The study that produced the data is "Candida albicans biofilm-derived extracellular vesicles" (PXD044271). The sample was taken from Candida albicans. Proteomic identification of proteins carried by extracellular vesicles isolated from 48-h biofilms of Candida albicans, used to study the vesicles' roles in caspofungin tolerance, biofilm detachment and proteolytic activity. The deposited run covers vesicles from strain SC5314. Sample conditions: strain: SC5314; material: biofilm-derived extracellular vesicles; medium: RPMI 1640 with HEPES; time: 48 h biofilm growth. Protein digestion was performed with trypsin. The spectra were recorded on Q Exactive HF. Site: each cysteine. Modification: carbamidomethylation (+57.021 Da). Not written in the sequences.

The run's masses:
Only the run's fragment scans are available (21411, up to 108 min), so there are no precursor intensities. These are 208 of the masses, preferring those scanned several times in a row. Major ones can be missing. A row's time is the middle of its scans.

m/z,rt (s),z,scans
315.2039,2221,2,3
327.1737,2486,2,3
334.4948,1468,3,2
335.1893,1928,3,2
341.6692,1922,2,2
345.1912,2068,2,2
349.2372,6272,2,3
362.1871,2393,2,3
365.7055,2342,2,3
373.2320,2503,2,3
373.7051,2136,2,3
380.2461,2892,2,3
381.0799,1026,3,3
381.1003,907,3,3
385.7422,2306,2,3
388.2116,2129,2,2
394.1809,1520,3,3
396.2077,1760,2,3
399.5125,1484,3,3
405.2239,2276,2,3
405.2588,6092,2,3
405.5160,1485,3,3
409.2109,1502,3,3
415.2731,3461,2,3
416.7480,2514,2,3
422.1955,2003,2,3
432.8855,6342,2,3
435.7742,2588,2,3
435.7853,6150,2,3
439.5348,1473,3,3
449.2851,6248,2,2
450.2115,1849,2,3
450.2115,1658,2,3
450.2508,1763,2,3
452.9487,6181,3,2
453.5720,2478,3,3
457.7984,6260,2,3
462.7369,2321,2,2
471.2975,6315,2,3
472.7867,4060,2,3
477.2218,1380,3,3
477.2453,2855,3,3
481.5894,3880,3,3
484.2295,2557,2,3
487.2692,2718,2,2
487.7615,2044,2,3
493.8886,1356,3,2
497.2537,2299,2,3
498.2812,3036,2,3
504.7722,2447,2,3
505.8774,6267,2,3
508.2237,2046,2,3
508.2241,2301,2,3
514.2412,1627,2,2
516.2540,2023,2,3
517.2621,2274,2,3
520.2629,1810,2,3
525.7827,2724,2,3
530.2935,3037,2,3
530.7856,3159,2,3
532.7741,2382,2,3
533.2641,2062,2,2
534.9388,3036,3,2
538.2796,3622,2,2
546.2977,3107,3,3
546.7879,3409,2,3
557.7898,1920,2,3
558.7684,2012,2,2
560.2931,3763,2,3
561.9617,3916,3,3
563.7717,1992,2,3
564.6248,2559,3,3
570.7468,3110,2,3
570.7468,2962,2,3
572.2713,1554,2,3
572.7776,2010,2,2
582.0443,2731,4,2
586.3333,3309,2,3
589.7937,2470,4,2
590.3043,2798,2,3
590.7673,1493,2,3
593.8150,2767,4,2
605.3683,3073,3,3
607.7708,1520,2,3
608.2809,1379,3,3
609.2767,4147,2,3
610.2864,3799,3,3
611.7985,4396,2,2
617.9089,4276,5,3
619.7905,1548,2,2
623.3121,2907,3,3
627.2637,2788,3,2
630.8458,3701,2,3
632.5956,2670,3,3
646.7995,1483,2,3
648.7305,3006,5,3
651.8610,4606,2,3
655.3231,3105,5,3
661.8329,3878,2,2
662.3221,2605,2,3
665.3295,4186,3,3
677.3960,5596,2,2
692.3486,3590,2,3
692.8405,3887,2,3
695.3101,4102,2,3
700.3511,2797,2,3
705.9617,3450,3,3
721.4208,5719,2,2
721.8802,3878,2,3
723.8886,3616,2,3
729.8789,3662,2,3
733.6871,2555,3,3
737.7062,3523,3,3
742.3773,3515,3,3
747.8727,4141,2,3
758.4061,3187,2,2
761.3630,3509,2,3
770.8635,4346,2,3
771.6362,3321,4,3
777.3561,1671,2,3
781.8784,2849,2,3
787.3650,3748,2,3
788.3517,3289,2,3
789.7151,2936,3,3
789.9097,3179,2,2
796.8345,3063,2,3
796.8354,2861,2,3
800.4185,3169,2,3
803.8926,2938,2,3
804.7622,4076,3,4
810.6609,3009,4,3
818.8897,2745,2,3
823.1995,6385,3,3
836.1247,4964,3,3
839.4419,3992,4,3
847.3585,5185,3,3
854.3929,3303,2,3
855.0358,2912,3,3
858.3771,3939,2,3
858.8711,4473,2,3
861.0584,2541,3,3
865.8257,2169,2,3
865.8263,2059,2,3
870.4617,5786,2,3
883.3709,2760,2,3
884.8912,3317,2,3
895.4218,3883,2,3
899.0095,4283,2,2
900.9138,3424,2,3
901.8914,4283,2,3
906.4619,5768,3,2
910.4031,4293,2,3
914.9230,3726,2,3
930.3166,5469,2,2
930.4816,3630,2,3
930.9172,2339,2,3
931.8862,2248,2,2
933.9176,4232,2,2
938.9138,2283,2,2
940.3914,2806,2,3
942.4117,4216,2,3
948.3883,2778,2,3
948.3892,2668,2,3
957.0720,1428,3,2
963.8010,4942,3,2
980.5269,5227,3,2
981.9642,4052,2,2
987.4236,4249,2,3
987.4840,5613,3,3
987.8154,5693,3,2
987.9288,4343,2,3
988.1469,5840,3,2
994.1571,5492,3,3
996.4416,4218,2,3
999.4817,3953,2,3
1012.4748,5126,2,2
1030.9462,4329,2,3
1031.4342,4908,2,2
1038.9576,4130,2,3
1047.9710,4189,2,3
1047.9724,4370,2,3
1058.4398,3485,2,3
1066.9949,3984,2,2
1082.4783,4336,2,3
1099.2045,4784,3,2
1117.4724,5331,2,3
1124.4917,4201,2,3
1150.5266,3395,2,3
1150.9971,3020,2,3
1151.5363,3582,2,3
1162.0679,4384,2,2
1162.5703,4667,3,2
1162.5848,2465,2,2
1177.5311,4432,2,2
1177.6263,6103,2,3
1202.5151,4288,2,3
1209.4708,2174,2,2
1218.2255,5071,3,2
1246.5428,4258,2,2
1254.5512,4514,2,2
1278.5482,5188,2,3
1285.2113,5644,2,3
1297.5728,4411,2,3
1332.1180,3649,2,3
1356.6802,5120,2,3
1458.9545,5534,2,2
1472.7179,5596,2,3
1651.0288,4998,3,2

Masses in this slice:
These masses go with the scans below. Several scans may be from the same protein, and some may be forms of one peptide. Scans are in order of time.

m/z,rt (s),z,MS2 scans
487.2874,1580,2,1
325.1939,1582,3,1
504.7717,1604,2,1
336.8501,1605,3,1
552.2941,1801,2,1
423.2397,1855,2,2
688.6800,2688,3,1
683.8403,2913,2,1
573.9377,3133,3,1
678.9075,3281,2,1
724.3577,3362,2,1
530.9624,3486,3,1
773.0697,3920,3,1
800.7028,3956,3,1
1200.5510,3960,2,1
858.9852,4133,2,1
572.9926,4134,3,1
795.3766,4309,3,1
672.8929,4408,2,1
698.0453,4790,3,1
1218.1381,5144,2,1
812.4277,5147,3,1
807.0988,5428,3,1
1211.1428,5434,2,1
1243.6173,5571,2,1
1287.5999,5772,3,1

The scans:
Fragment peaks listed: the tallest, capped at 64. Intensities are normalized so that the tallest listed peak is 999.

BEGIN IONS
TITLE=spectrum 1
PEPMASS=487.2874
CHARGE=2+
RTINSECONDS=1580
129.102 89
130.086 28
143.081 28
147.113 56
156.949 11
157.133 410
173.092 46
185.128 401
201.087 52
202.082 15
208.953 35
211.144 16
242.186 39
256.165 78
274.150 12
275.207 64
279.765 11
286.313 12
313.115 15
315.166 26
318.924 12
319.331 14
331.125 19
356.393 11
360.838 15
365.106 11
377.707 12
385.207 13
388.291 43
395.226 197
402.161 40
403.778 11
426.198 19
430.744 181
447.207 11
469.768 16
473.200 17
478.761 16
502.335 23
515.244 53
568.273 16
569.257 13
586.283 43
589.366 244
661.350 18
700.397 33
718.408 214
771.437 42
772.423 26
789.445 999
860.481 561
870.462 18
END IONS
Suggested sequence: LAAESNLKK (confidence 0.99)
Fragment assignments:
129.102 → y1-H2O
130.086 → y1-NH3
143.081 → int(AA)
147.113 → y1
157.133 → a2
173.092 → int(AE-CO)
185.128 → b2
201.087 → int(AE)
202.082 → int(SN)
242.186 → int(LK)
256.165 → b3
275.207 → y2
313.115 → int(ESN-H2O)
315.166 → int(SNL)
331.125 → int(ESN)
385.207 → b4
388.291 → y3
395.226 → y7++
402.161 → int(AESN)
430.744 → y8++
502.335 → y4
568.273 → b6-H2O
569.257 → b6-NH3
586.283 → b6
589.366 → y5
700.397 → y6-H2O
718.408 → y6
771.437 → y7-H2O
772.423 → y7-NH3
789.445 → y7
860.481 → y8

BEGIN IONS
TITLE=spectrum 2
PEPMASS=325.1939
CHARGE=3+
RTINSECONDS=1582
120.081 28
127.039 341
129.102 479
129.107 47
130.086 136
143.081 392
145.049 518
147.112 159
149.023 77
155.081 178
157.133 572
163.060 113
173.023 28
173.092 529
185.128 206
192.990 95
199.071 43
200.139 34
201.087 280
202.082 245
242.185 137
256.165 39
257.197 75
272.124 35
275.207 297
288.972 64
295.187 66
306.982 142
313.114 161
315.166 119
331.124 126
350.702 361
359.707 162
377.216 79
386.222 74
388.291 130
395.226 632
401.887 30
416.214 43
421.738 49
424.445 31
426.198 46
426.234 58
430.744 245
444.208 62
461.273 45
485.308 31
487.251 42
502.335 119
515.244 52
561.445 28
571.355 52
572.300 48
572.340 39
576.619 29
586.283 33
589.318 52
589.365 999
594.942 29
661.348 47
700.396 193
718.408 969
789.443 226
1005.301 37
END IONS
Same neutral mass as scan 1, in a different charge state and at about the same time. Shared peaks include scan 1's y2, y3, y4, y5, y6, y7, y7++ and y8++.
Suggested sequence: LAAESNLKK (confidence 0.99)
Fragment assignments:
129.102 → y1-H2O
130.086 → y1-NH3
143.081 → int(AA)
147.112 → y1
157.133 → a2
173.092 → int(AE-CO)
185.128 → b2
201.087 → int(AE)
202.082 → int(SN)
242.185 → int(LK)
256.165 → b3
257.197 → y2-H2O
272.124 → int(AAE)
275.207 → y2
295.187 → y5++
313.114 → int(ESN-H2O)
315.166 → int(SNL)
331.124 → int(ESN)
350.702 → y6-H2O++
359.707 → y6++
386.222 → y7-H2O++
388.291 → y3
395.226 → y7++
421.738 → y8-H2O++
430.744 → y8++
444.208 → int(ESNL)
485.308 → y4-NH3
502.335 → y4
571.355 → y5-H2O
572.340 → y5-NH3
586.283 → b6
589.365 → y5
700.396 → y6-H2O
718.408 → y6
789.443 → y7

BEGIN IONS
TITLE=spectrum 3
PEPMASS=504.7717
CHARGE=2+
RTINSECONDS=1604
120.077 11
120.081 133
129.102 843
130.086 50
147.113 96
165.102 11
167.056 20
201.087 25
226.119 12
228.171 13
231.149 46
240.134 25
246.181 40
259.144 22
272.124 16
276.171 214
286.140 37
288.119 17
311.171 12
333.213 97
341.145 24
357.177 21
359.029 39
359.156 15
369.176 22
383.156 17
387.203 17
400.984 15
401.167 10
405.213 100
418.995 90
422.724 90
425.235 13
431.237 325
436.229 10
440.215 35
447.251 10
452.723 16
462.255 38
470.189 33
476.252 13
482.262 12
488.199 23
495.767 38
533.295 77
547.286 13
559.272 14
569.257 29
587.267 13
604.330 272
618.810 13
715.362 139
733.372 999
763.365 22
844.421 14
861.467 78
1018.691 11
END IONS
Suggested sequence: FKEAAESVK (confidence 0.99)
Fragment assignments:
120.081 → F immonium
129.102 → y1-H2O
130.086 → y1-NH3
147.113 → y1
201.087 → int(EA)
228.171 → y2-H2O
246.181 → y2
259.144 → b2-NH3
272.124 → int(EAA)
276.171 → b2
288.119 → int(AES)
333.213 → y3
359.156 → int(AAES)
387.203 → b3-H2O
401.167 → int(EAAE)
405.213 → b3
422.724 → y8-NH3++
431.237 → y8++
462.255 → y4
476.252 → b4
495.767 → precursor-H2O++
533.295 → y5
547.286 → b5
604.330 → y6
715.362 → y7-H2O
733.372 → y7
763.365 → b7
844.421 → b8-H2O
861.467 → y8

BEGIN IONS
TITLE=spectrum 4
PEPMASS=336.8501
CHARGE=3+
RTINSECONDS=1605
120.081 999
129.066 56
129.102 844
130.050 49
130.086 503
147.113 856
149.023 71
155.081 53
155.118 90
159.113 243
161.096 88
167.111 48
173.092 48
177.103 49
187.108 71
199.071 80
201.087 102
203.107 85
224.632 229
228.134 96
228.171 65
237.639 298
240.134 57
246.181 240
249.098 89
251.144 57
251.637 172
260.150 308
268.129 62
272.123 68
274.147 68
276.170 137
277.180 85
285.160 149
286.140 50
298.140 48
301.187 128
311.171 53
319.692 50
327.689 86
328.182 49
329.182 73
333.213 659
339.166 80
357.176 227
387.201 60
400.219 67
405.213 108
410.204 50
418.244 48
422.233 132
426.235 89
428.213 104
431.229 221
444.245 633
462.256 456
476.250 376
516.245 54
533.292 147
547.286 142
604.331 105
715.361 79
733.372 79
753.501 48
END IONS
Same neutral mass as scan 3, at another charge and at about the same time. The peaks in common include scan 3's b5, y1, y2, y3, y4, y5, y6 and y7.
Suggested sequence: FKEAAESVK (confidence 0.99)
Fragment assignments:
120.081 → F immonium
129.102 → y1-H2O
130.086 → y1-NH3
147.113 → y1
159.113 → int(SV-CO)
167.111 → y3++
173.092 → int(EA-CO)
187.108 → int(SV)
201.087 → int(EA)
228.171 → y2-H2O
246.181 → y2
272.123 → int(EAA)
274.147 → b5++
276.170 → b2
311.171 → int(KEA-H2O)
329.182 → int(KEA)
333.213 → y3
387.201 → b3-H2O
400.219 → int(KEAA)
405.213 → b3
422.233 → y8-H2O++
444.245 → y4-H2O
462.256 → y4
476.250 → b4
533.292 → y5
547.286 → b5
604.331 → y6
715.361 → y7-H2O
733.372 → y7

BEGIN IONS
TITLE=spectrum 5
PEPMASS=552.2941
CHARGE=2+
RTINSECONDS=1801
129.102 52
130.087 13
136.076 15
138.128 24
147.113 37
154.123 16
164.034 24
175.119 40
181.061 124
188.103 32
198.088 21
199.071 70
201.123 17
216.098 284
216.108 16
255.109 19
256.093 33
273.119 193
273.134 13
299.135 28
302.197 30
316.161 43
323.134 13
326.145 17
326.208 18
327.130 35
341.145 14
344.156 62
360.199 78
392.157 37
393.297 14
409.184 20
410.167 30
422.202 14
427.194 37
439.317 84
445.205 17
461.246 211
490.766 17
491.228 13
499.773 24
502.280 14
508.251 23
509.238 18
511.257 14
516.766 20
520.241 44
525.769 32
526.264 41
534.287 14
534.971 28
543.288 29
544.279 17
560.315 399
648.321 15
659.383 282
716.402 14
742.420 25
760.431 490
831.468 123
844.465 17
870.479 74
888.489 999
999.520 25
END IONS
Suggested sequence: SQGATVVTGGAR (confidence 0.99)
Fragment assignments:
175.119 → y1
188.103 → a2
198.088 → b2-H2O
199.071 → b2-NH3
201.123 → int(TV)
216.098 → b2
255.109 → b3-H2O
256.093 → b3-NH3
273.119 → b3
316.161 → a4
326.145 → b4-H2O
327.130 → b4-NH3
344.156 → b4
360.199 → y4
427.194 → b5-H2O
445.205 → b5
461.246 → y5
499.773 → y11-H2O++
526.264 → b6-H2O
543.288 → precursor-H2O++
560.315 → y6
659.383 → y7
742.420 → y8-H2O
760.431 → y8
831.468 → y9
870.479 → y10-H2O
888.489 → y10
999.520 → y11-NH3

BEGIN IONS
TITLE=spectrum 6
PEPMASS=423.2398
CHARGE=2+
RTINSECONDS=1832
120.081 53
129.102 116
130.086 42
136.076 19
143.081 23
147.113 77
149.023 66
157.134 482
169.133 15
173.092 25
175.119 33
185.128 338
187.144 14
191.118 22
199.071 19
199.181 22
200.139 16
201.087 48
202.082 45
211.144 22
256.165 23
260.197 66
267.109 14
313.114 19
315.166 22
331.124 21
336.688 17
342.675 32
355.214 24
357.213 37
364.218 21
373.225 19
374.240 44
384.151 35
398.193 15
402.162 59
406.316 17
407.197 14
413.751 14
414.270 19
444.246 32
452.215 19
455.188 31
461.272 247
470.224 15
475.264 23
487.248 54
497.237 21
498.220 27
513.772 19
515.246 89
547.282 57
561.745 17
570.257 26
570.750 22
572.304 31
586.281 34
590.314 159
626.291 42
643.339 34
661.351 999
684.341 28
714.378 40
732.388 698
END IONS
Relative to scan 2, this peptide measures about 128.09 Da lighter. The peaks in common include that scan's b2, b3, b6 and y1. Moved by the same mass: scan 2's y3 to 260.197 (y2 here), y4 to 374.240 (y3 here), y5 to 461.272 (y4 here), y6 to 590.314 (y5 here), y7 to 661.351 (y6 here).
Suggested sequence: LAAESNLK (confidence 0.99)
Fragment assignments:
129.102 → y1-H2O
130.086 → y1-NH3
143.081 → int(AA)
147.113 → y1
157.134 → a2
173.092 → int(AE-CO)
185.128 → b2
201.087 → int(AE)
202.082 → int(SN)
256.165 → b3
260.197 → y2
313.114 → int(ESN-H2O)
315.166 → int(SNL)
331.124 → int(ESN)
357.213 → y3-NH3
374.240 → y3
402.162 → int(AESN)
444.246 → y4-NH3
461.272 → y4
572.304 → y5-H2O
586.281 → b6
590.314 → y5
643.339 → y6-H2O
661.351 → y6
714.378 → y7-H2O
732.388 → y7

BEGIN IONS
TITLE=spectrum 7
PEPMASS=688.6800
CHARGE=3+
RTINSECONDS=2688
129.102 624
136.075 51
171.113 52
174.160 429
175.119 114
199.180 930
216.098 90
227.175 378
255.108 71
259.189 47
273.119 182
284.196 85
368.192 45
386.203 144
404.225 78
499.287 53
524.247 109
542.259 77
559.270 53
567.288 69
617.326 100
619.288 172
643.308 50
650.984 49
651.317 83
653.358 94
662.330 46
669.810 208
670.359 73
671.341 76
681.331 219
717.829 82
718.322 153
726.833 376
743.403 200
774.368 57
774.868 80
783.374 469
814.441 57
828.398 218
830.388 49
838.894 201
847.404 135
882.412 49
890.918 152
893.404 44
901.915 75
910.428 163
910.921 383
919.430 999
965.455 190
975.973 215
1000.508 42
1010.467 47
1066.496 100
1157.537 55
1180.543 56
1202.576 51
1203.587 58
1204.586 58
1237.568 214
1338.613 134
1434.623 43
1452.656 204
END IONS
Suggested sequence: ILGSQINTGNTHFNYTQR (confidence 0.99)
Fragment assignments:
136.075 → Y immonium
171.113 → int(LG)
175.119 → y1
199.180 → a2
216.098 → int(SQ)
227.175 → b2
255.108 → int(GSQ-H2O)
273.119 → int(GSQ)
284.196 → b3
386.203 → int(LGSQ)
404.225 → y3
499.287 → b5
567.288 → y4
619.288 → y10++
650.984 → y17+++
651.317 → y17+++ isotope
669.810 → y11++
681.331 → y5
717.829 → y12-H2O++
718.322 → y12-NH3++
726.833 → y12++
774.368 → y13-H2O++
774.868 → y13-NH3++
783.374 → y13++
828.398 → y6
838.894 → y14-NH3++
847.404 → y14++
882.412 → y15-NH3++
890.918 → y15++
910.428 → y16-H2O++
910.921 → y16-NH3++
919.430 → y16++
965.455 → y7
975.973 → y17++
1066.496 → y8
1180.543 → y9
1237.568 → y10
1338.613 → y11
1452.656 → y12

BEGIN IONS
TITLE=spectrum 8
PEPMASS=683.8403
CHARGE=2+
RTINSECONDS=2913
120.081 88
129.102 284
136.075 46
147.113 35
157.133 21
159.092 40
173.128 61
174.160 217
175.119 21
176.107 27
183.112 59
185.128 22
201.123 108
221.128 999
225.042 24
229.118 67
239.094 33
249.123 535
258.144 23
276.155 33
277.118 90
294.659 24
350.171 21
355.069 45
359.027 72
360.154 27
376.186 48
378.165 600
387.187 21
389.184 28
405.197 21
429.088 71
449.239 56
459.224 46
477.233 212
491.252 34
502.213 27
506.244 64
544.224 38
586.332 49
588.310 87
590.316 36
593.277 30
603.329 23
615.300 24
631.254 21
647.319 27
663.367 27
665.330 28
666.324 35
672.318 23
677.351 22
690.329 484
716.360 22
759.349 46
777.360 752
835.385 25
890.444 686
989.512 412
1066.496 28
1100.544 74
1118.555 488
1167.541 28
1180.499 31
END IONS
Suggested sequence: TFEVISPSTEEK (confidence 0.99)
Fragment assignments:
120.081 → F immonium
129.102 → y1-H2O
147.113 → y1
173.128 → int(IS-CO)
183.112 → int(IS-H2O)
201.123 → int(IS)
221.128 → a2
229.118 → int(EV)
249.123 → b2
258.144 → y2-H2O
276.155 → y2
277.118 → int(FE)
350.171 → a3
360.154 → b3-H2O
376.186 → int(FEV)
378.165 → b3
387.187 → y3-H2O
389.184 → y7++
405.197 → y3
449.239 → a4
459.224 → b4-H2O
477.233 → b4
506.244 → y4
544.224 → int(PSTEE)
590.316 → b5
593.277 → y5
672.318 → y6-H2O
677.351 → b6
690.329 → y6
759.349 → y7-H2O
777.360 → y7
890.444 → y8
989.512 → y9
1100.544 → y10-H2O
1118.555 → y10

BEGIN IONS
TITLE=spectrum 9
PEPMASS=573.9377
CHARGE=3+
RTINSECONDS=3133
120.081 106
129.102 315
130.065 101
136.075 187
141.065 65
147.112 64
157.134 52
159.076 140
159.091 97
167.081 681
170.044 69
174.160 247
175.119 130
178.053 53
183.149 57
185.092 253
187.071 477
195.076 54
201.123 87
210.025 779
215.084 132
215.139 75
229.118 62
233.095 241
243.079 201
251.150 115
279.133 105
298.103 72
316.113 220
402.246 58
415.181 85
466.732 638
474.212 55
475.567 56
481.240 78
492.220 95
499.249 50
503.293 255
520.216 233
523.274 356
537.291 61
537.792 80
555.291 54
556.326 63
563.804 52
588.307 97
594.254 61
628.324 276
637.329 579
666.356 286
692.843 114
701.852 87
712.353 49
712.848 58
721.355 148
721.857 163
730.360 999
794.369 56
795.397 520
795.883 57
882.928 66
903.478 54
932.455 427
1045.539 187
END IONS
Suggested sequence: EMGEEVLHEYTQVR (confidence 0.99)
Fragment assignments:
136.075 → Y immonium
159.076 → int(GE-CO)
175.119 → y1
187.071 → int(GE)
201.123 → int(EV-CO)
229.118 → int(EV)
233.095 → a2
243.079 → b2-H2O
251.150 → int(LH)
298.103 → int(GEE-H2O)
316.113 → int(GEE)
402.246 → y3
415.181 → int(GEEV)
466.732 → y7++
503.293 → y4
523.274 → y8++
563.804 → y9-H2O++
628.324 → y10-H2O++
637.329 → y10++
666.356 → y5
692.843 → y11-H2O++
701.852 → y11++
721.355 → y12-H2O++
721.857 → y12-H2O++ isotope
730.360 → y12++
795.397 → y6
795.883 → y13++
932.455 → y7
1045.539 → y8

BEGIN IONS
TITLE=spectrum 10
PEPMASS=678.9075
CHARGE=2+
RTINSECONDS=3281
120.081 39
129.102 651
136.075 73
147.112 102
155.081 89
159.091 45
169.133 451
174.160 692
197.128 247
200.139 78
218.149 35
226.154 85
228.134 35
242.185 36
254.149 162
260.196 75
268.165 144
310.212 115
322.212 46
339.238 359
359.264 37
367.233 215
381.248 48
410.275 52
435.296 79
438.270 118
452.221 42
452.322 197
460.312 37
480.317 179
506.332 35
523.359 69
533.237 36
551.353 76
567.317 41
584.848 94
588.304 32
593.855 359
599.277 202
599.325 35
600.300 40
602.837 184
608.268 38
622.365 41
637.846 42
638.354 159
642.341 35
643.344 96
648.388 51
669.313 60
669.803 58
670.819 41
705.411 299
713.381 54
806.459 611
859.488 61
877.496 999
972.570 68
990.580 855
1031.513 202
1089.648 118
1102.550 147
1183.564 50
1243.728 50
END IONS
Suggested sequence: LGPVLATGSTTVLK (confidence 0.99)
Fragment assignments:
129.102 → y1-H2O
147.112 → y1
155.081 → int(GP)
169.133 → int(PV-CO)
197.128 → int(PV)
242.185 → y2-H2O
254.149 → int(GPV)
260.196 → y2
268.165 → b3
310.212 → int(PVL)
339.238 → a4
359.264 → y3
367.233 → b4
381.248 → int(PVLA)
452.322 → a5
460.312 → y4
480.317 → b5
523.359 → a6
551.353 → b6
584.848 → y12-H2O++
593.855 → y12++
622.365 → y13++
648.388 → y6
705.411 → y7
806.459 → y8
859.488 → y9-H2O
877.496 → y9
972.570 → y10-H2O
990.580 → y10
1089.648 → y11
1243.728 → y13

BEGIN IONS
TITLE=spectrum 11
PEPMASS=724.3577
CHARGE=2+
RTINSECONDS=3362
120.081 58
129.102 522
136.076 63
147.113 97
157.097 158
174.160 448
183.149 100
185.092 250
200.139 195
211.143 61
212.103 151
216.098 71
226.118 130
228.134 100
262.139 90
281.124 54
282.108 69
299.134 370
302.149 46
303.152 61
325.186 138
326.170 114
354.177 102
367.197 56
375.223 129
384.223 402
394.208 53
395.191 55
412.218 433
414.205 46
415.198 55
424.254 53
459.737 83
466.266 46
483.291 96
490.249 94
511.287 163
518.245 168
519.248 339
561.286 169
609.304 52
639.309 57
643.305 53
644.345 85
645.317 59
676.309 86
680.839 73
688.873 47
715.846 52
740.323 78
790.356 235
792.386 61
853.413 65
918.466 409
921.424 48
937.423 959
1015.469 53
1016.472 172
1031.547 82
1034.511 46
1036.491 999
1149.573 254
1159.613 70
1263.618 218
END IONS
Suggested sequence: SPNIVFNDADLDK (confidence 0.99)
Fragment assignments:
120.081 → F immonium
129.102 → y1-H2O
147.113 → y1
157.097 → a2
185.092 → b2
200.139 → int(NI-CO)
212.103 → int(PN)
228.134 → int(NI)
262.139 → y2
281.124 → b3-H2O
282.108 → b3-NH3
299.134 → b3
325.186 → int(PNI)
375.223 → y3
384.223 → a4
394.208 → b4-H2O
395.191 → b4-NH3
412.218 → b4
424.254 → int(PNIV)
483.291 → a5
490.249 → y4
511.287 → b5
561.286 → y5
676.309 → y6
680.839 → y12++
715.846 → precursor-NH3++
790.356 → y7
937.423 → y8
1036.491 → y9
1149.573 → y10
1263.618 → y11
Likely interfering peptide: LWDLETGETTQR, charge 2, m/z 724.86; its peaks: b3 415.198, y7 792.386, y8 921.424, y9 1034.511

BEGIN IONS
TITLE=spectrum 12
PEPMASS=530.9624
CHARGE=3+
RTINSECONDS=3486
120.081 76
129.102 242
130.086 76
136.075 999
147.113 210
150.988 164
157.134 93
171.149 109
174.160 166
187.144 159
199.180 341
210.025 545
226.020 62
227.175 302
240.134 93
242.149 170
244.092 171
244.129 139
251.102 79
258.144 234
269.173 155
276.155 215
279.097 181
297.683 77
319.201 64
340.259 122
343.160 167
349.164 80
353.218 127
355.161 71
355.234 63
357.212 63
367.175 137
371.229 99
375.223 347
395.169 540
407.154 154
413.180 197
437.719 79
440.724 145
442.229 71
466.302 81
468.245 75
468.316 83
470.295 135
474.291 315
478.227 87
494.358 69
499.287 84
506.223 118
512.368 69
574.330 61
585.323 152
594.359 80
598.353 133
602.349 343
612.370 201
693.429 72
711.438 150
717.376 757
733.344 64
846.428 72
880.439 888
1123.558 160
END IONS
Suggested sequence: LLIQSGVYDQVVEK (confidence 0.99)
Fragment assignments:
129.102 → y1-H2O
130.086 → y1-NH3
136.075 → Y immonium
147.113 → y1
199.180 → a2
227.175 → b2
242.149 → int(IQ)
244.092 → int(DQ)
244.129 → int(SGV)
251.102 → int(YD-CO)
258.144 → y2-H2O
276.155 → y2
279.097 → int(YD)
340.259 → b3
343.160 → int(DQV)
355.234 → int(LIQ)
357.212 → y3-H2O
375.223 → y3
407.154 → int(YDQ)
440.724 → y7++
442.229 → int(DQVV)
468.316 → b4
474.291 → y4
506.223 → int(VYDQ)
585.323 → y5-NH3
594.359 → b6-H2O
602.349 → y5
612.370 → b6
693.429 → b7-H2O
711.438 → b7
717.376 → y6
880.439 → y7
1123.558 → y10

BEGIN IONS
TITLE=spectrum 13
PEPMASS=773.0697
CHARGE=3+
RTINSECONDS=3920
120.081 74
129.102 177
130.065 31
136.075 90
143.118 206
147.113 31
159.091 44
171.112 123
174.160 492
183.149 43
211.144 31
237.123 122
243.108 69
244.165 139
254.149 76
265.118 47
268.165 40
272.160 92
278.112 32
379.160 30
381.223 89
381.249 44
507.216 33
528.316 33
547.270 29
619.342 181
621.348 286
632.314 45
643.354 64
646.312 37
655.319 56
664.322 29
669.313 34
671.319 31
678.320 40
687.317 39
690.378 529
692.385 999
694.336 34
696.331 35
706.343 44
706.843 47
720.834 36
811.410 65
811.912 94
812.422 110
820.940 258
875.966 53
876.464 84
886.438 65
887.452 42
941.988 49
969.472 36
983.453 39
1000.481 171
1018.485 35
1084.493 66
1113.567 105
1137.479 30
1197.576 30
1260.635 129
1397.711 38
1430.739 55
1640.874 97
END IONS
Suggested sequence: GITYNQPLGLFINNEYVHPK (confidence 0.99)
Fragment assignments:
120.081 → F immonium
129.102 → y1-H2O
136.075 → Y immonium
143.118 → a2
147.113 → y1
171.112 → b2
244.165 → y2
254.149 → b3-H2O
268.165 → int(PLG)
272.160 → b3
379.160 → int(TYN)
381.223 → y3
381.249 → int(PLGL)
507.216 → int(TYNQ)
528.316 → int(PLGLF)
643.354 → y5
812.422 → y14-NH3++
820.940 → y14++
875.966 → y15-H2O++
876.464 → y15-NH3++
886.438 → y7
887.452 → b8
941.988 → y16++
983.453 → y8-NH3
1000.481 → y8
1113.567 → y9
1260.635 → y10
1430.739 → y12
1640.874 → y14

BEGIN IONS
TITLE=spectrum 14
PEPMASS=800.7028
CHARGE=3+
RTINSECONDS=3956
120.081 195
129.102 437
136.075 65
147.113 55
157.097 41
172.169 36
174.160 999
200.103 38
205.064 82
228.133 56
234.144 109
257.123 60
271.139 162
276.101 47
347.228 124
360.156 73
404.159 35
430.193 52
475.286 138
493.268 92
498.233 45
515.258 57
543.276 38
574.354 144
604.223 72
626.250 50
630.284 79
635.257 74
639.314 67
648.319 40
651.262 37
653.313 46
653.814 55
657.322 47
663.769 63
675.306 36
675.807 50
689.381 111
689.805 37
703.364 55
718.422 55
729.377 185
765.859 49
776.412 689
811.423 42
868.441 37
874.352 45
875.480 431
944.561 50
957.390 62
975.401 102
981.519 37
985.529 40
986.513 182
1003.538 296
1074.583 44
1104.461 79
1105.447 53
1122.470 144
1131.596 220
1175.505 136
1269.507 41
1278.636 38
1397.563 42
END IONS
Suggested sequence: VGNPFDEDTFM[+15.9949]GAQVSDVQLSK (confidence 0.99)
Fragment assignments:
120.081 → F immonium
129.102 → a2
147.113 → y1
157.097 → b2
200.103 → int(AQ)
205.064 → int(M[+15.9949]G)
228.133 → int(QV)
234.144 → y2
257.123 → int(GAQ)
271.139 → b3
276.101 → int(M[+15.9949]GA)
347.228 → y3
360.156 → int(PFD)
404.159 → int(M[+15.9949]GAQ)
430.193 → int(QVSD)
475.286 → y4
493.268 → y9-H2O++
498.233 → b5-NH3
515.258 → b5
574.354 → y5
604.223 → int(PFDED)
630.284 → b6
689.381 → y6
776.412 → y7
874.352 → b8
875.480 → y8
957.390 → b9-H2O
975.401 → b9
985.529 → y9-H2O
986.513 → y9-NH3
1003.538 → y9
1074.583 → y10
1104.461 → b10-H2O
1105.447 → b10-NH3
1122.470 → b10
1131.596 → y11
1269.507 → b11
1278.636 → y12
1397.563 → b13

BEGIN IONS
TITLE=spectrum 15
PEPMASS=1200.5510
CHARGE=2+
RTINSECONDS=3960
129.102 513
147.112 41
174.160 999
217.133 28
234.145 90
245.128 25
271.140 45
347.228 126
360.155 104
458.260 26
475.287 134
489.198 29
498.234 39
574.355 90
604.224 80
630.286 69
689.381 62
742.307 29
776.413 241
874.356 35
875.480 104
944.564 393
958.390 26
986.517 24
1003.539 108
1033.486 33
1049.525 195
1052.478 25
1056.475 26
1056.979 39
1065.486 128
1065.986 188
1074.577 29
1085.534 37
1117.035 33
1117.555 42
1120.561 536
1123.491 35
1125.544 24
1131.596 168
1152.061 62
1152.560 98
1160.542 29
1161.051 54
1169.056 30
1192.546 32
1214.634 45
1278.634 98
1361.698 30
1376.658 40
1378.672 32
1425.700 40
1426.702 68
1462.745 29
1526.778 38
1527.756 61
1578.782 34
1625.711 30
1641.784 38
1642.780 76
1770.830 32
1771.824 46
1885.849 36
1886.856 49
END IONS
The same neutral mass as scan 14, at another charge and at about the same time. The peaks in common include that scan's y5, y6, y7, y8, y9, y10, y11 and y12.
Suggested sequence: VGNPFDEDTFM[+15.9949]GAQVSDVQLSK (confidence 0.99)
Fragment assignments:
129.102 → a2
147.112 → y1
217.133 → int(PF-CO)
234.145 → y2
245.128 → int(PF)
271.140 → b3
347.228 → y3
360.155 → int(PFD)
458.260 → y4-NH3
475.287 → y4
489.198 → int(PFDE)
498.234 → b5-NH3
574.355 → y5
604.224 → int(PFDED)
630.286 → b6
689.381 → y6
742.307 → b7-NH3
776.413 → y7
874.356 → b8
875.480 → y8
986.517 → y9-NH3
1003.539 → y9
1033.486 → y19-CH4SO++
1056.475 → y19-H2O++
1056.979 → y19-NH3++
1065.486 → y19++
1065.986 → y19++ isotope
1074.577 → y10
1131.596 → y11
1214.634 → y12-CH4SO
1278.634 → y12
1361.698 → y13-CH4SO
1425.700 → y13
1426.702 → y13 isotope
1462.745 → y14-CH4SO
1641.784 → y15
1770.830 → y16
1771.824 → y16 isotope
1885.849 → y17
1886.856 → y17 isotope

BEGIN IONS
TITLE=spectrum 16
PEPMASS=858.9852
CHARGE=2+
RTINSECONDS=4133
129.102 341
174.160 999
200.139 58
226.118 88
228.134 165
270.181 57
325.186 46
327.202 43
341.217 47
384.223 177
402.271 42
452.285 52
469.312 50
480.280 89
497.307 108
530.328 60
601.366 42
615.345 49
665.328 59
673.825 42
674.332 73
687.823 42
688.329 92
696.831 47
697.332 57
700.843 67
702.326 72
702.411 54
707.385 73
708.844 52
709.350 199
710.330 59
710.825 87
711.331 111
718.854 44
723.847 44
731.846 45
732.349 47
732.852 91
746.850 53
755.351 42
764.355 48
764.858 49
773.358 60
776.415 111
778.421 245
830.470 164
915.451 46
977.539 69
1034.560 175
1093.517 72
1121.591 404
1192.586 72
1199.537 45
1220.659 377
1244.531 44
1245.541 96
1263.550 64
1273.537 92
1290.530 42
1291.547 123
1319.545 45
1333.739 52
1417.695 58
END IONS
Suggested sequence: GVINIVSGFGATAGAAIAK (confidence 0.99)
Fragment assignments:
129.102 → a2
200.139 → y2-H2O
270.181 → b3
327.202 → int(VIN)
341.217 → int(INI)
384.223 → b4
402.271 → y4
469.312 → a5
480.280 → b5-NH3
497.307 → b5
530.328 → y6
601.366 → y7
702.411 → y8
830.470 → y10
977.539 → y11
1034.560 → y12
1121.591 → y13
1220.659 → y14
1333.739 → y15

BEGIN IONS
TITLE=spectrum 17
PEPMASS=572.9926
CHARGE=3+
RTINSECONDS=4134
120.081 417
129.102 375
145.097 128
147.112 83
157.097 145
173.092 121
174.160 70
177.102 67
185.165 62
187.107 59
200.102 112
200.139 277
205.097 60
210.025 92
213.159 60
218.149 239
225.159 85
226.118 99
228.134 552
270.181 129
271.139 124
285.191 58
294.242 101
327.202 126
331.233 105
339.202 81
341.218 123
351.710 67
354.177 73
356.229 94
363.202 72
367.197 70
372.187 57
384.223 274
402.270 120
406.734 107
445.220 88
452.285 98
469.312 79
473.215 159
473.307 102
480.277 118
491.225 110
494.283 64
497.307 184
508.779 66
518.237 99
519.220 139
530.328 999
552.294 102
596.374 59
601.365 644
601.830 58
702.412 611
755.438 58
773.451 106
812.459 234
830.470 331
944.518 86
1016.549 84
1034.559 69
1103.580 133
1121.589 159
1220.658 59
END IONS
The same neutral mass as scan 16, in a different charge state and at about the same time. Recurring here: scan 16's y4, y6, y7, y8, y10, y12, y13 and y14.
Suggested sequence: GVINIVSGFGATAGAAIAK (confidence 0.99)
Fragment assignments:
120.081 → F immonium
129.102 → a2
145.097 → int(AT-CO)
147.112 → y1
157.097 → b2
173.092 → int(AT)
177.102 → int(GF-CO)
185.165 → int(VI-CO)
187.107 → int(VS)
200.102 → int(AGA)
200.139 → y2-H2O
205.097 → int(GF)
213.159 → int(VI)
218.149 → y2
228.134 → int(IN)
270.181 → b3
271.139 → int(AGAA)
327.202 → int(VIN)
331.233 → y3
341.218 → int(INI)
351.710 → y8++
356.229 → a4
367.197 → b4-NH3
384.223 → b4
402.270 → y4
406.734 → y10-H2O++
469.312 → a5
473.307 → y5
480.277 → b5-NH3
497.307 → b5
508.779 → y12-H2O++
530.328 → y6
552.294 → y13-H2O++
596.374 → b6
601.365 → y7
601.830 → y14-H2O++
702.412 → y8
755.438 → y9-H2O
773.451 → y9
812.459 → y10-H2O
830.470 → y10
944.518 → b10
1016.549 → y12-H2O
1034.559 → y12
1103.580 → y13-H2O
1121.589 → y13
1220.658 → y14

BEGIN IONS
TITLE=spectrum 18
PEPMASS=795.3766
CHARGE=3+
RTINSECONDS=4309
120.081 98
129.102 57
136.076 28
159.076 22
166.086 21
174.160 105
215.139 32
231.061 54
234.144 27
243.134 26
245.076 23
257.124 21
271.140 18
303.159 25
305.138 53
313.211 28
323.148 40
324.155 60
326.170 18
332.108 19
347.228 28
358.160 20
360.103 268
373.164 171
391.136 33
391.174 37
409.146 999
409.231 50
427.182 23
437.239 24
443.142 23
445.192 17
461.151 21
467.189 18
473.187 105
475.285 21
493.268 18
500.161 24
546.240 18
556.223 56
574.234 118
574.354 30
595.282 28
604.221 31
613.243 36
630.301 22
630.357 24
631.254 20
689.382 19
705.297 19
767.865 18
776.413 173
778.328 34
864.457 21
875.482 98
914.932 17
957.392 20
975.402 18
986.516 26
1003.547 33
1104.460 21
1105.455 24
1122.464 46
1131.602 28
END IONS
Relative to scan 14, this peptide measures about 15.98 Da lighter. Shared peaks include that scan's y3, y4, y5, y6, y7, y8, y9 and y11.
Suggested sequence: VGNPFDEDTFMGAQVSDVQLSK (confidence 0.99)
Fragment assignments:
120.081 → F immonium
129.102 → a2
234.144 → y2
257.124 → int(GAQ)
271.140 → b3
347.228 → y3
360.103 → int(DED)
461.151 → int(DEDT)
475.285 → y4
493.268 → y9-H2O++
574.354 → y5
604.221 → int(PFDED)
689.382 → y6
776.413 → y7
875.482 → y8
957.392 → b9-H2O
975.402 → b9
986.516 → y9-NH3
1003.547 → y9
1104.460 → b10-H2O
1105.455 → b10-NH3
1122.464 → b10
1131.602 → y11

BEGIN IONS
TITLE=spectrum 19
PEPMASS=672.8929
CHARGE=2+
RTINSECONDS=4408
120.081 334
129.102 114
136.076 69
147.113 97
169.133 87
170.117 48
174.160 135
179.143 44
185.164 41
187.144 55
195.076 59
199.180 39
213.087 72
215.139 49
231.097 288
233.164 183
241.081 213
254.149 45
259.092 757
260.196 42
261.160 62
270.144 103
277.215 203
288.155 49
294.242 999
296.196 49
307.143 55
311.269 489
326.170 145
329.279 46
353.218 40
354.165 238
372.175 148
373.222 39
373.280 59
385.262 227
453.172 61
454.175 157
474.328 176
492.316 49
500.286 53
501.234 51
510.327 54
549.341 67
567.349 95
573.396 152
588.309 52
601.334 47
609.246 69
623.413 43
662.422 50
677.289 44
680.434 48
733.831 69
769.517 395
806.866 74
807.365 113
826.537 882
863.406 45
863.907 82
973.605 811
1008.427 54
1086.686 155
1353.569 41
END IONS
Suggested sequence: EEIFGPVVTLIK (confidence 0.99)
Fragment assignments:
120.081 → F immonium
129.102 → y1-H2O
147.113 → y1
187.144 → int(TL-CO)
215.139 → int(TL)
231.097 → a2
233.164 → int(IF-CO)
241.081 → b2-H2O
254.149 → int(GPV)
259.092 → b2
260.196 → y2
261.160 → int(IF)
296.196 → int(PVV)
353.218 → int(GPVV)
354.165 → b3-H2O
372.175 → b3
373.280 → y3
385.262 → y7++
474.328 → y4
501.234 → b4-H2O
510.327 → int(PVVTL)
573.396 → y5
623.413 → int(PVVTLI)
769.517 → y7
826.537 → y8
973.605 → y9
1086.686 → y10

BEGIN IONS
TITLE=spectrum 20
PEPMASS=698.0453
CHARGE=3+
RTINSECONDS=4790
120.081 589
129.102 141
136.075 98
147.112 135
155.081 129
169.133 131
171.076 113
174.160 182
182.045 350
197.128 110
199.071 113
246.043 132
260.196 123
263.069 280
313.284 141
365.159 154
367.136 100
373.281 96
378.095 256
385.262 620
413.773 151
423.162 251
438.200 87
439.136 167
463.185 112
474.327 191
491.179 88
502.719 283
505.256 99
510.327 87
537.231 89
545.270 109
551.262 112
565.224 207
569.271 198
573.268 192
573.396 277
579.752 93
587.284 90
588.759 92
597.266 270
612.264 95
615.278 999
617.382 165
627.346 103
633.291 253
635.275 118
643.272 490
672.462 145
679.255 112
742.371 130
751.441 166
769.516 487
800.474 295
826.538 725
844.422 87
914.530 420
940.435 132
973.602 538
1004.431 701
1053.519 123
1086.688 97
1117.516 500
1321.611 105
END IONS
Suggested sequence: DM[+15.9949]DIVREEIFGPVVTLIK isolated at M+2 (confidence 0.99)
Fragment assignments:
120.081 → F immonium
129.102 → y1-H2O
147.112 → y1
155.081 → int(GP)
169.133 → int(PV-CO)
197.128 → int(PV)
199.071 → b2-CH4SO
260.196 → y2
263.069 → b2
373.281 → y3
378.095 → b3
385.262 → y7++
413.773 → y8++
438.200 → b7++
463.185 → a4
474.327 → y4
491.179 → b4
502.719 → b8++
510.327 → int(PVVTL)
573.396 → y5
672.462 → y6
769.516 → y7
800.474 → y14++
826.538 → y8
914.530 → y16++
940.435 → b8-CH4SO
973.602 → y9
1004.431 → b8
1053.519 → b9-CH4SO
1086.688 → y10
1117.516 → b9
1321.611 → b11

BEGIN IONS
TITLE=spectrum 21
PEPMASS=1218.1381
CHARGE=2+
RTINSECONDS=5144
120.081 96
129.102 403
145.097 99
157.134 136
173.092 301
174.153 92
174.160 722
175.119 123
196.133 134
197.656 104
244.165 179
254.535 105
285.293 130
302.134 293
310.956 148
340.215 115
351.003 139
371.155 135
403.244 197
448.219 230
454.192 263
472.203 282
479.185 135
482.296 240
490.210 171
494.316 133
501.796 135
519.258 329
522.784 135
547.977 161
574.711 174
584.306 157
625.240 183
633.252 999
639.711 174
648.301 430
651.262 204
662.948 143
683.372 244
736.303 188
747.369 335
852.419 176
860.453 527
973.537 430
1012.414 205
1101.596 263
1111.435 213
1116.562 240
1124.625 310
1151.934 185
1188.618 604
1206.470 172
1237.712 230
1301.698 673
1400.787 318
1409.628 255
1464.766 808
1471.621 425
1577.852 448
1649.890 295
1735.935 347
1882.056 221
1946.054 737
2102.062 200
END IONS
Suggested sequence: TAESTPLSALYLSQLLVEAGM[+15.9949]PK (confidence 0.99)
Fragment assignments:
129.102 → y1-H2O
145.097 → a2
173.092 → b2
244.165 → y2
302.134 → b3
371.155 → b4-H2O
448.219 → y4
472.203 → b5-H2O
482.296 → int(PLSAL)
490.210 → b5
519.258 → y5
584.306 → y6-CH4SO
648.301 → y6
683.372 → y7-CH4SO
747.369 → y7
860.453 → y8
973.537 → y9
1101.596 → y10
1116.562 → b11-H2O
1124.625 → y11-CH4SO
1188.618 → y11
1237.712 → y12-CH4SO
1301.698 → y12
1464.766 → y13
1577.852 → y14
1735.935 → y16
1882.056 → y18-CH4SO
1946.054 → y18

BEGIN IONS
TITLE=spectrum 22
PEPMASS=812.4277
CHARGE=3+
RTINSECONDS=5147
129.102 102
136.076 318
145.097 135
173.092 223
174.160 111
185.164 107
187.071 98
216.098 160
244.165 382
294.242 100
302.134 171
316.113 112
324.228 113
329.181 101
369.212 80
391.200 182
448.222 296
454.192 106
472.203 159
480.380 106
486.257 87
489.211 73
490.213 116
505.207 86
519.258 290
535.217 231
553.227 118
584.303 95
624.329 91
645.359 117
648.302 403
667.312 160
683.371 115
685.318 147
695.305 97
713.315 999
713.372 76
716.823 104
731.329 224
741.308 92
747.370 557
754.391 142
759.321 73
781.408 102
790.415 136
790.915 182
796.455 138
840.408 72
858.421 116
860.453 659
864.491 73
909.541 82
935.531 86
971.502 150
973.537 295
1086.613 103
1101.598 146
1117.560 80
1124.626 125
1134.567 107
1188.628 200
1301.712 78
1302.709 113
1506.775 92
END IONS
The same neutral mass as scan 21, at another charge and at about the same time. Recurring here: scan 21's y5, y6, y7, y8, y9, y10, y11 and y12.
Suggested sequence: TAESTPLSALYLSQLLVEAGM[+15.9949]PK (confidence 0.99)
Fragment assignments:
129.102 → y1-H2O
136.076 → Y immonium
145.097 → a2
173.092 → b2
216.098 → int(SQ)
244.165 → y2
302.134 → b3
329.181 → int(LSQ)
369.212 → int(PLSA)
391.200 → y3
448.222 → y4
472.203 → b5-H2O
490.213 → b5
519.258 → y5
584.303 → y6-CH4SO
645.359 → int(PLSALY)
648.302 → y6
683.371 → y7-CH4SO
747.370 → y7
796.455 → y8-CH4SO
840.408 → b9-H2O
858.421 → b9
860.453 → y8
909.541 → y9-CH4SO
971.502 → b10
973.537 → y9
1101.598 → y10
1124.626 → y11-CH4SO
1134.567 → b11
1188.628 → y11
1301.712 → y12
1302.709 → y12 isotope

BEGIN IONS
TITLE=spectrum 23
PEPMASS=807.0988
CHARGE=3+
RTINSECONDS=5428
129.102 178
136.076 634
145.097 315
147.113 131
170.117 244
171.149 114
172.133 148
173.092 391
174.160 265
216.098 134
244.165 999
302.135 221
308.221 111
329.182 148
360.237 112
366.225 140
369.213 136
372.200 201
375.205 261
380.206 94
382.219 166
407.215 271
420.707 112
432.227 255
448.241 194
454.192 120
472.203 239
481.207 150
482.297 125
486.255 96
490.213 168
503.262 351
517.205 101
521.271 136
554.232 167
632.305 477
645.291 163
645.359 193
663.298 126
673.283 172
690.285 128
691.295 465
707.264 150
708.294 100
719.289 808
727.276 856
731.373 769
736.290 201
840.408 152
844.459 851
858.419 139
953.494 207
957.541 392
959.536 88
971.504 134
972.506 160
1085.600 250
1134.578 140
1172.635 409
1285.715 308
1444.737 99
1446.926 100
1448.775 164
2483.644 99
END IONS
Relative to scan 22, the neutral mass is about 15.99 Da lighter. Recurring here: scan 22's b2, b3, b5, b9, b10 and y2. Moved by the same mass: that scan's y3 to 375.205, y4 to 432.227, y5 to 503.262, y6 to 632.305, y7 to 731.373.
Suggested sequence: TAESTPLSALYLSQLLVEAGMPK (confidence 0.99)
Fragment assignments:
129.102 → y1-H2O
136.076 → Y immonium
145.097 → a2
147.113 → y1
173.092 → b2
216.098 → int(SQ)
244.165 → y2
302.135 → b3
329.182 → int(LSQ)
369.213 → int(PLSA)
375.205 → y3
432.227 → y4
472.203 → b5-H2O
482.297 → int(PLSAL)
490.213 → b5
503.262 → y5
632.305 → y6
645.359 → int(PLSALY)
731.373 → y7
840.408 → b9-H2O
844.459 → y8
858.419 → b9
953.494 → b10-H2O
957.541 → y9
971.504 → b10
972.506 → b10 isotope
1085.600 → y10
1172.635 → y11
1285.715 → y12
1444.737 → b14-H2O
1448.775 → y13

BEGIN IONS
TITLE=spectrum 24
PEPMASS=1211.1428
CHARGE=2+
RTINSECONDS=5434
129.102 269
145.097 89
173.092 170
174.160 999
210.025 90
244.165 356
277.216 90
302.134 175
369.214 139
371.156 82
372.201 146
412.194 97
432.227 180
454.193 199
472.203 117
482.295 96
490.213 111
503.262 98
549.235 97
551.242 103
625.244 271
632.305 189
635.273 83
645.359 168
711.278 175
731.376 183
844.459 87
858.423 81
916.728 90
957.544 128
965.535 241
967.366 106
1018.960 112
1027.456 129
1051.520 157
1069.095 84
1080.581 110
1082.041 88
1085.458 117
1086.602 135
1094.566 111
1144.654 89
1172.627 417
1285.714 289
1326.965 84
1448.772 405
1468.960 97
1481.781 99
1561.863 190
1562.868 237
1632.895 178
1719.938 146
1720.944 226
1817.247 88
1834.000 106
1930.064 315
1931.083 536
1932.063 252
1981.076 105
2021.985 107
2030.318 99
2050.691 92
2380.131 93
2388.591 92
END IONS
Suggested sequence: TAESTPLSALYLSQLLVEAGMPK isolated at M+2 (confidence 0.99)
Fragment assignments:
129.102 → y1-H2O
145.097 → a2
173.092 → b2
244.165 → y2
302.134 → b3
369.214 → int(PLSA)
371.156 → b4-H2O
432.227 → y4
472.203 → b5-H2O
482.295 → int(PLSAL)
490.213 → b5
503.262 → y5
632.305 → y6
645.359 → int(PLSALY)
731.376 → y7
844.459 → y8
858.423 → b9
957.544 → y9
965.535 → y18++
1172.627 → y11
1285.714 → y12
1448.772 → y13
1561.863 → y14
1562.868 → y14 isotope
1632.895 → y15
1719.938 → y16
1720.944 → y16 isotope
1930.064 → y18
1931.083 → y18 isotope

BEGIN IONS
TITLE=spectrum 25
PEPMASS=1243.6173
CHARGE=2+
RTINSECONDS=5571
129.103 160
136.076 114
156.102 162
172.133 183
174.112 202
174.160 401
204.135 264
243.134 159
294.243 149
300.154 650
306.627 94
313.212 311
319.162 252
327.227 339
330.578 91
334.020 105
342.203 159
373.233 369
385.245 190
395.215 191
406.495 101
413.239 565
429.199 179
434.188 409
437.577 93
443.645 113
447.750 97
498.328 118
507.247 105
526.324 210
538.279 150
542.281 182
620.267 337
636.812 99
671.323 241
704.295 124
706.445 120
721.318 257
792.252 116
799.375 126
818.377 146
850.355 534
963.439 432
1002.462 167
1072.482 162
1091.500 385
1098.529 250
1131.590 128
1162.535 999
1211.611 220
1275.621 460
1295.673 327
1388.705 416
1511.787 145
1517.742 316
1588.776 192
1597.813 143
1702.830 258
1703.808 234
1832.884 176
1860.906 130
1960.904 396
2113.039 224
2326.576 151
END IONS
Suggested sequence: LADLIEENAELLAQIETWDN[+0.9840]GK (confidence 0.99)
Fragment assignments:
129.103 → y1-H2O
204.135 → y2
243.134 → int(IE)
300.154 → b3
319.162 → y3
342.203 → int(DLI)
385.245 → a4
413.239 → b4
434.188 → y4
498.328 → a5
526.324 → b5
620.267 → y5
704.295 → y6-NH3
721.318 → y6
850.355 → y7
963.439 → y8
1091.500 → y9
1098.529 → b10
1162.535 → y10
1211.611 → b11
1275.621 → y11
1388.705 → y12
1517.742 → y13
1588.776 → y14
1702.830 → y15
1960.904 → y17

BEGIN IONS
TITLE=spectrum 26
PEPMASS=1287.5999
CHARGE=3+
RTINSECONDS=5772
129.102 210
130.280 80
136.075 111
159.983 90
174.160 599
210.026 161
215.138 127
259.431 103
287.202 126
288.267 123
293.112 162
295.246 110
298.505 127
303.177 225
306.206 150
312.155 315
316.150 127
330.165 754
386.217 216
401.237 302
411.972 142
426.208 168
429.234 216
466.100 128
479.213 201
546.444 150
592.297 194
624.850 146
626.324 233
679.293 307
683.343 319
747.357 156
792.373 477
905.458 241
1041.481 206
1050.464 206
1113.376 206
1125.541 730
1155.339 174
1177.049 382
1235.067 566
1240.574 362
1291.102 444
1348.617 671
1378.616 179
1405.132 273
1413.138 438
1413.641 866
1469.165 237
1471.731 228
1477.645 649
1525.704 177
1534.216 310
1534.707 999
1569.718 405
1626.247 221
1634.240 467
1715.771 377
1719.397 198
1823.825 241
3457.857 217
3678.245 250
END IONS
Suggested sequence: ITDVYEALEEDIDTAVEAAQAAYHN[+0.9840]GWAQGPPEQR isolated at M+2 (confidence 0.90)
Fragment assignments:
136.075 → Y immonium
215.138 → b2
293.112 → int(YE)
303.177 → y2
312.155 → b3-H2O
316.150 → int(TDV)
330.165 → b3
401.237 → a4
429.234 → b4
479.213 → int(TDVY)
592.297 → b5
626.324 → y5
683.343 → y6
792.373 → b7
905.458 → b8
1041.481 → y19++
1125.541 → y10
1177.049 → y22++
1240.574 → y11
1291.102 → y24++
1348.617 → y25++
1413.138 → y26++
1413.641 → y26++ isotope
1569.718 → y29++
1634.240 → y30++
1715.771 → y31++

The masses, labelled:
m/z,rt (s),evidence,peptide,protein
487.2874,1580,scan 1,LAAESNLKK,ALD5
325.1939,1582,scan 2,LAAESNLKK,ALD5
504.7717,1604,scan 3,FKEAAESVK,ALD5
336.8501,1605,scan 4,FKEAAESVK,ALD5
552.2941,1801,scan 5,SQGATVVTGGAR,ALD5
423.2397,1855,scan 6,LAAESNLK,ALD5
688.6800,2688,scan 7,ILGSQINTGNTHFNYTQR,ALD5
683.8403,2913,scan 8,TFEVISPSTEEK,ALD5
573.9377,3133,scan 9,EMGEEVLHEYTQVR,ALD5
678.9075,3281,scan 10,LGPVLATGSTTVLK,ALD5
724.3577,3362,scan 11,SPNIVFNDADLDK,ALD5
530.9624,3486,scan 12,LLIQSGVYDQVVEK,ALD5
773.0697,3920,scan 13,GITYNQPLGLFINNEYVHPK,ALD5
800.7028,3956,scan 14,VGNPFDEDTFM[+15.9949]GAQVSDVQLSK,ALD5
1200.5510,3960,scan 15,VGNPFDEDTFM[+15.9949]GAQVSDVQLSK,ALD5
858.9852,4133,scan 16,GVINIVSGFGATAGAAIAK,ALD5
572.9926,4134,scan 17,GVINIVSGFGATAGAAIAK,ALD5
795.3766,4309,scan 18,VGNPFDEDTFMGAQVSDVQLSK,ALD5
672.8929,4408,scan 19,EEIFGPVVTLIK,ALD5
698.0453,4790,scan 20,DM[+15.9949]DIVREEIFGPVVTLIK isolated at M+2,ALD5
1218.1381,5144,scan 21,TAESTPLSALYLSQLLVEAGM[+15.9949]PK,ALD5
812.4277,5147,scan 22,TAESTPLSALYLSQLLVEAGM[+15.9949]PK,ALD5
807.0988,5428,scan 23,TAESTPLSALYLSQLLVEAGMPK,ALD5
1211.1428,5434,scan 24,TAESTPLSALYLSQLLVEAGMPK isolated at M+2,ALD5
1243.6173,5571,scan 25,LADLIEENAELLAQIETWDN[+0.9840]GK,ALD5
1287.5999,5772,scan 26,ITDVYEALEEDIDTAVEAAQAAYHN[+0.9840]GWAQGPPEQR isolated at M+2,ALD5

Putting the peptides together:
- Scans 1, 2, 3, 4, 5, 6, 7, 8, 9, 10, 11, 12, 13, 14, 15, 16, 17, 18, 19, 20, 21, 22, 23, 24, 25 and 26: 18 peptides of Aldehyde dehydrogenase (NAD(P)(+)) (ALD5, A0A1D8PGT5). These scans cover residues 17-36, 40-86, 93-114, 140-157, 179-234, 256-264, 273-285, 308-352, 362-373, 392-409 and 476-489 of its 499 residues.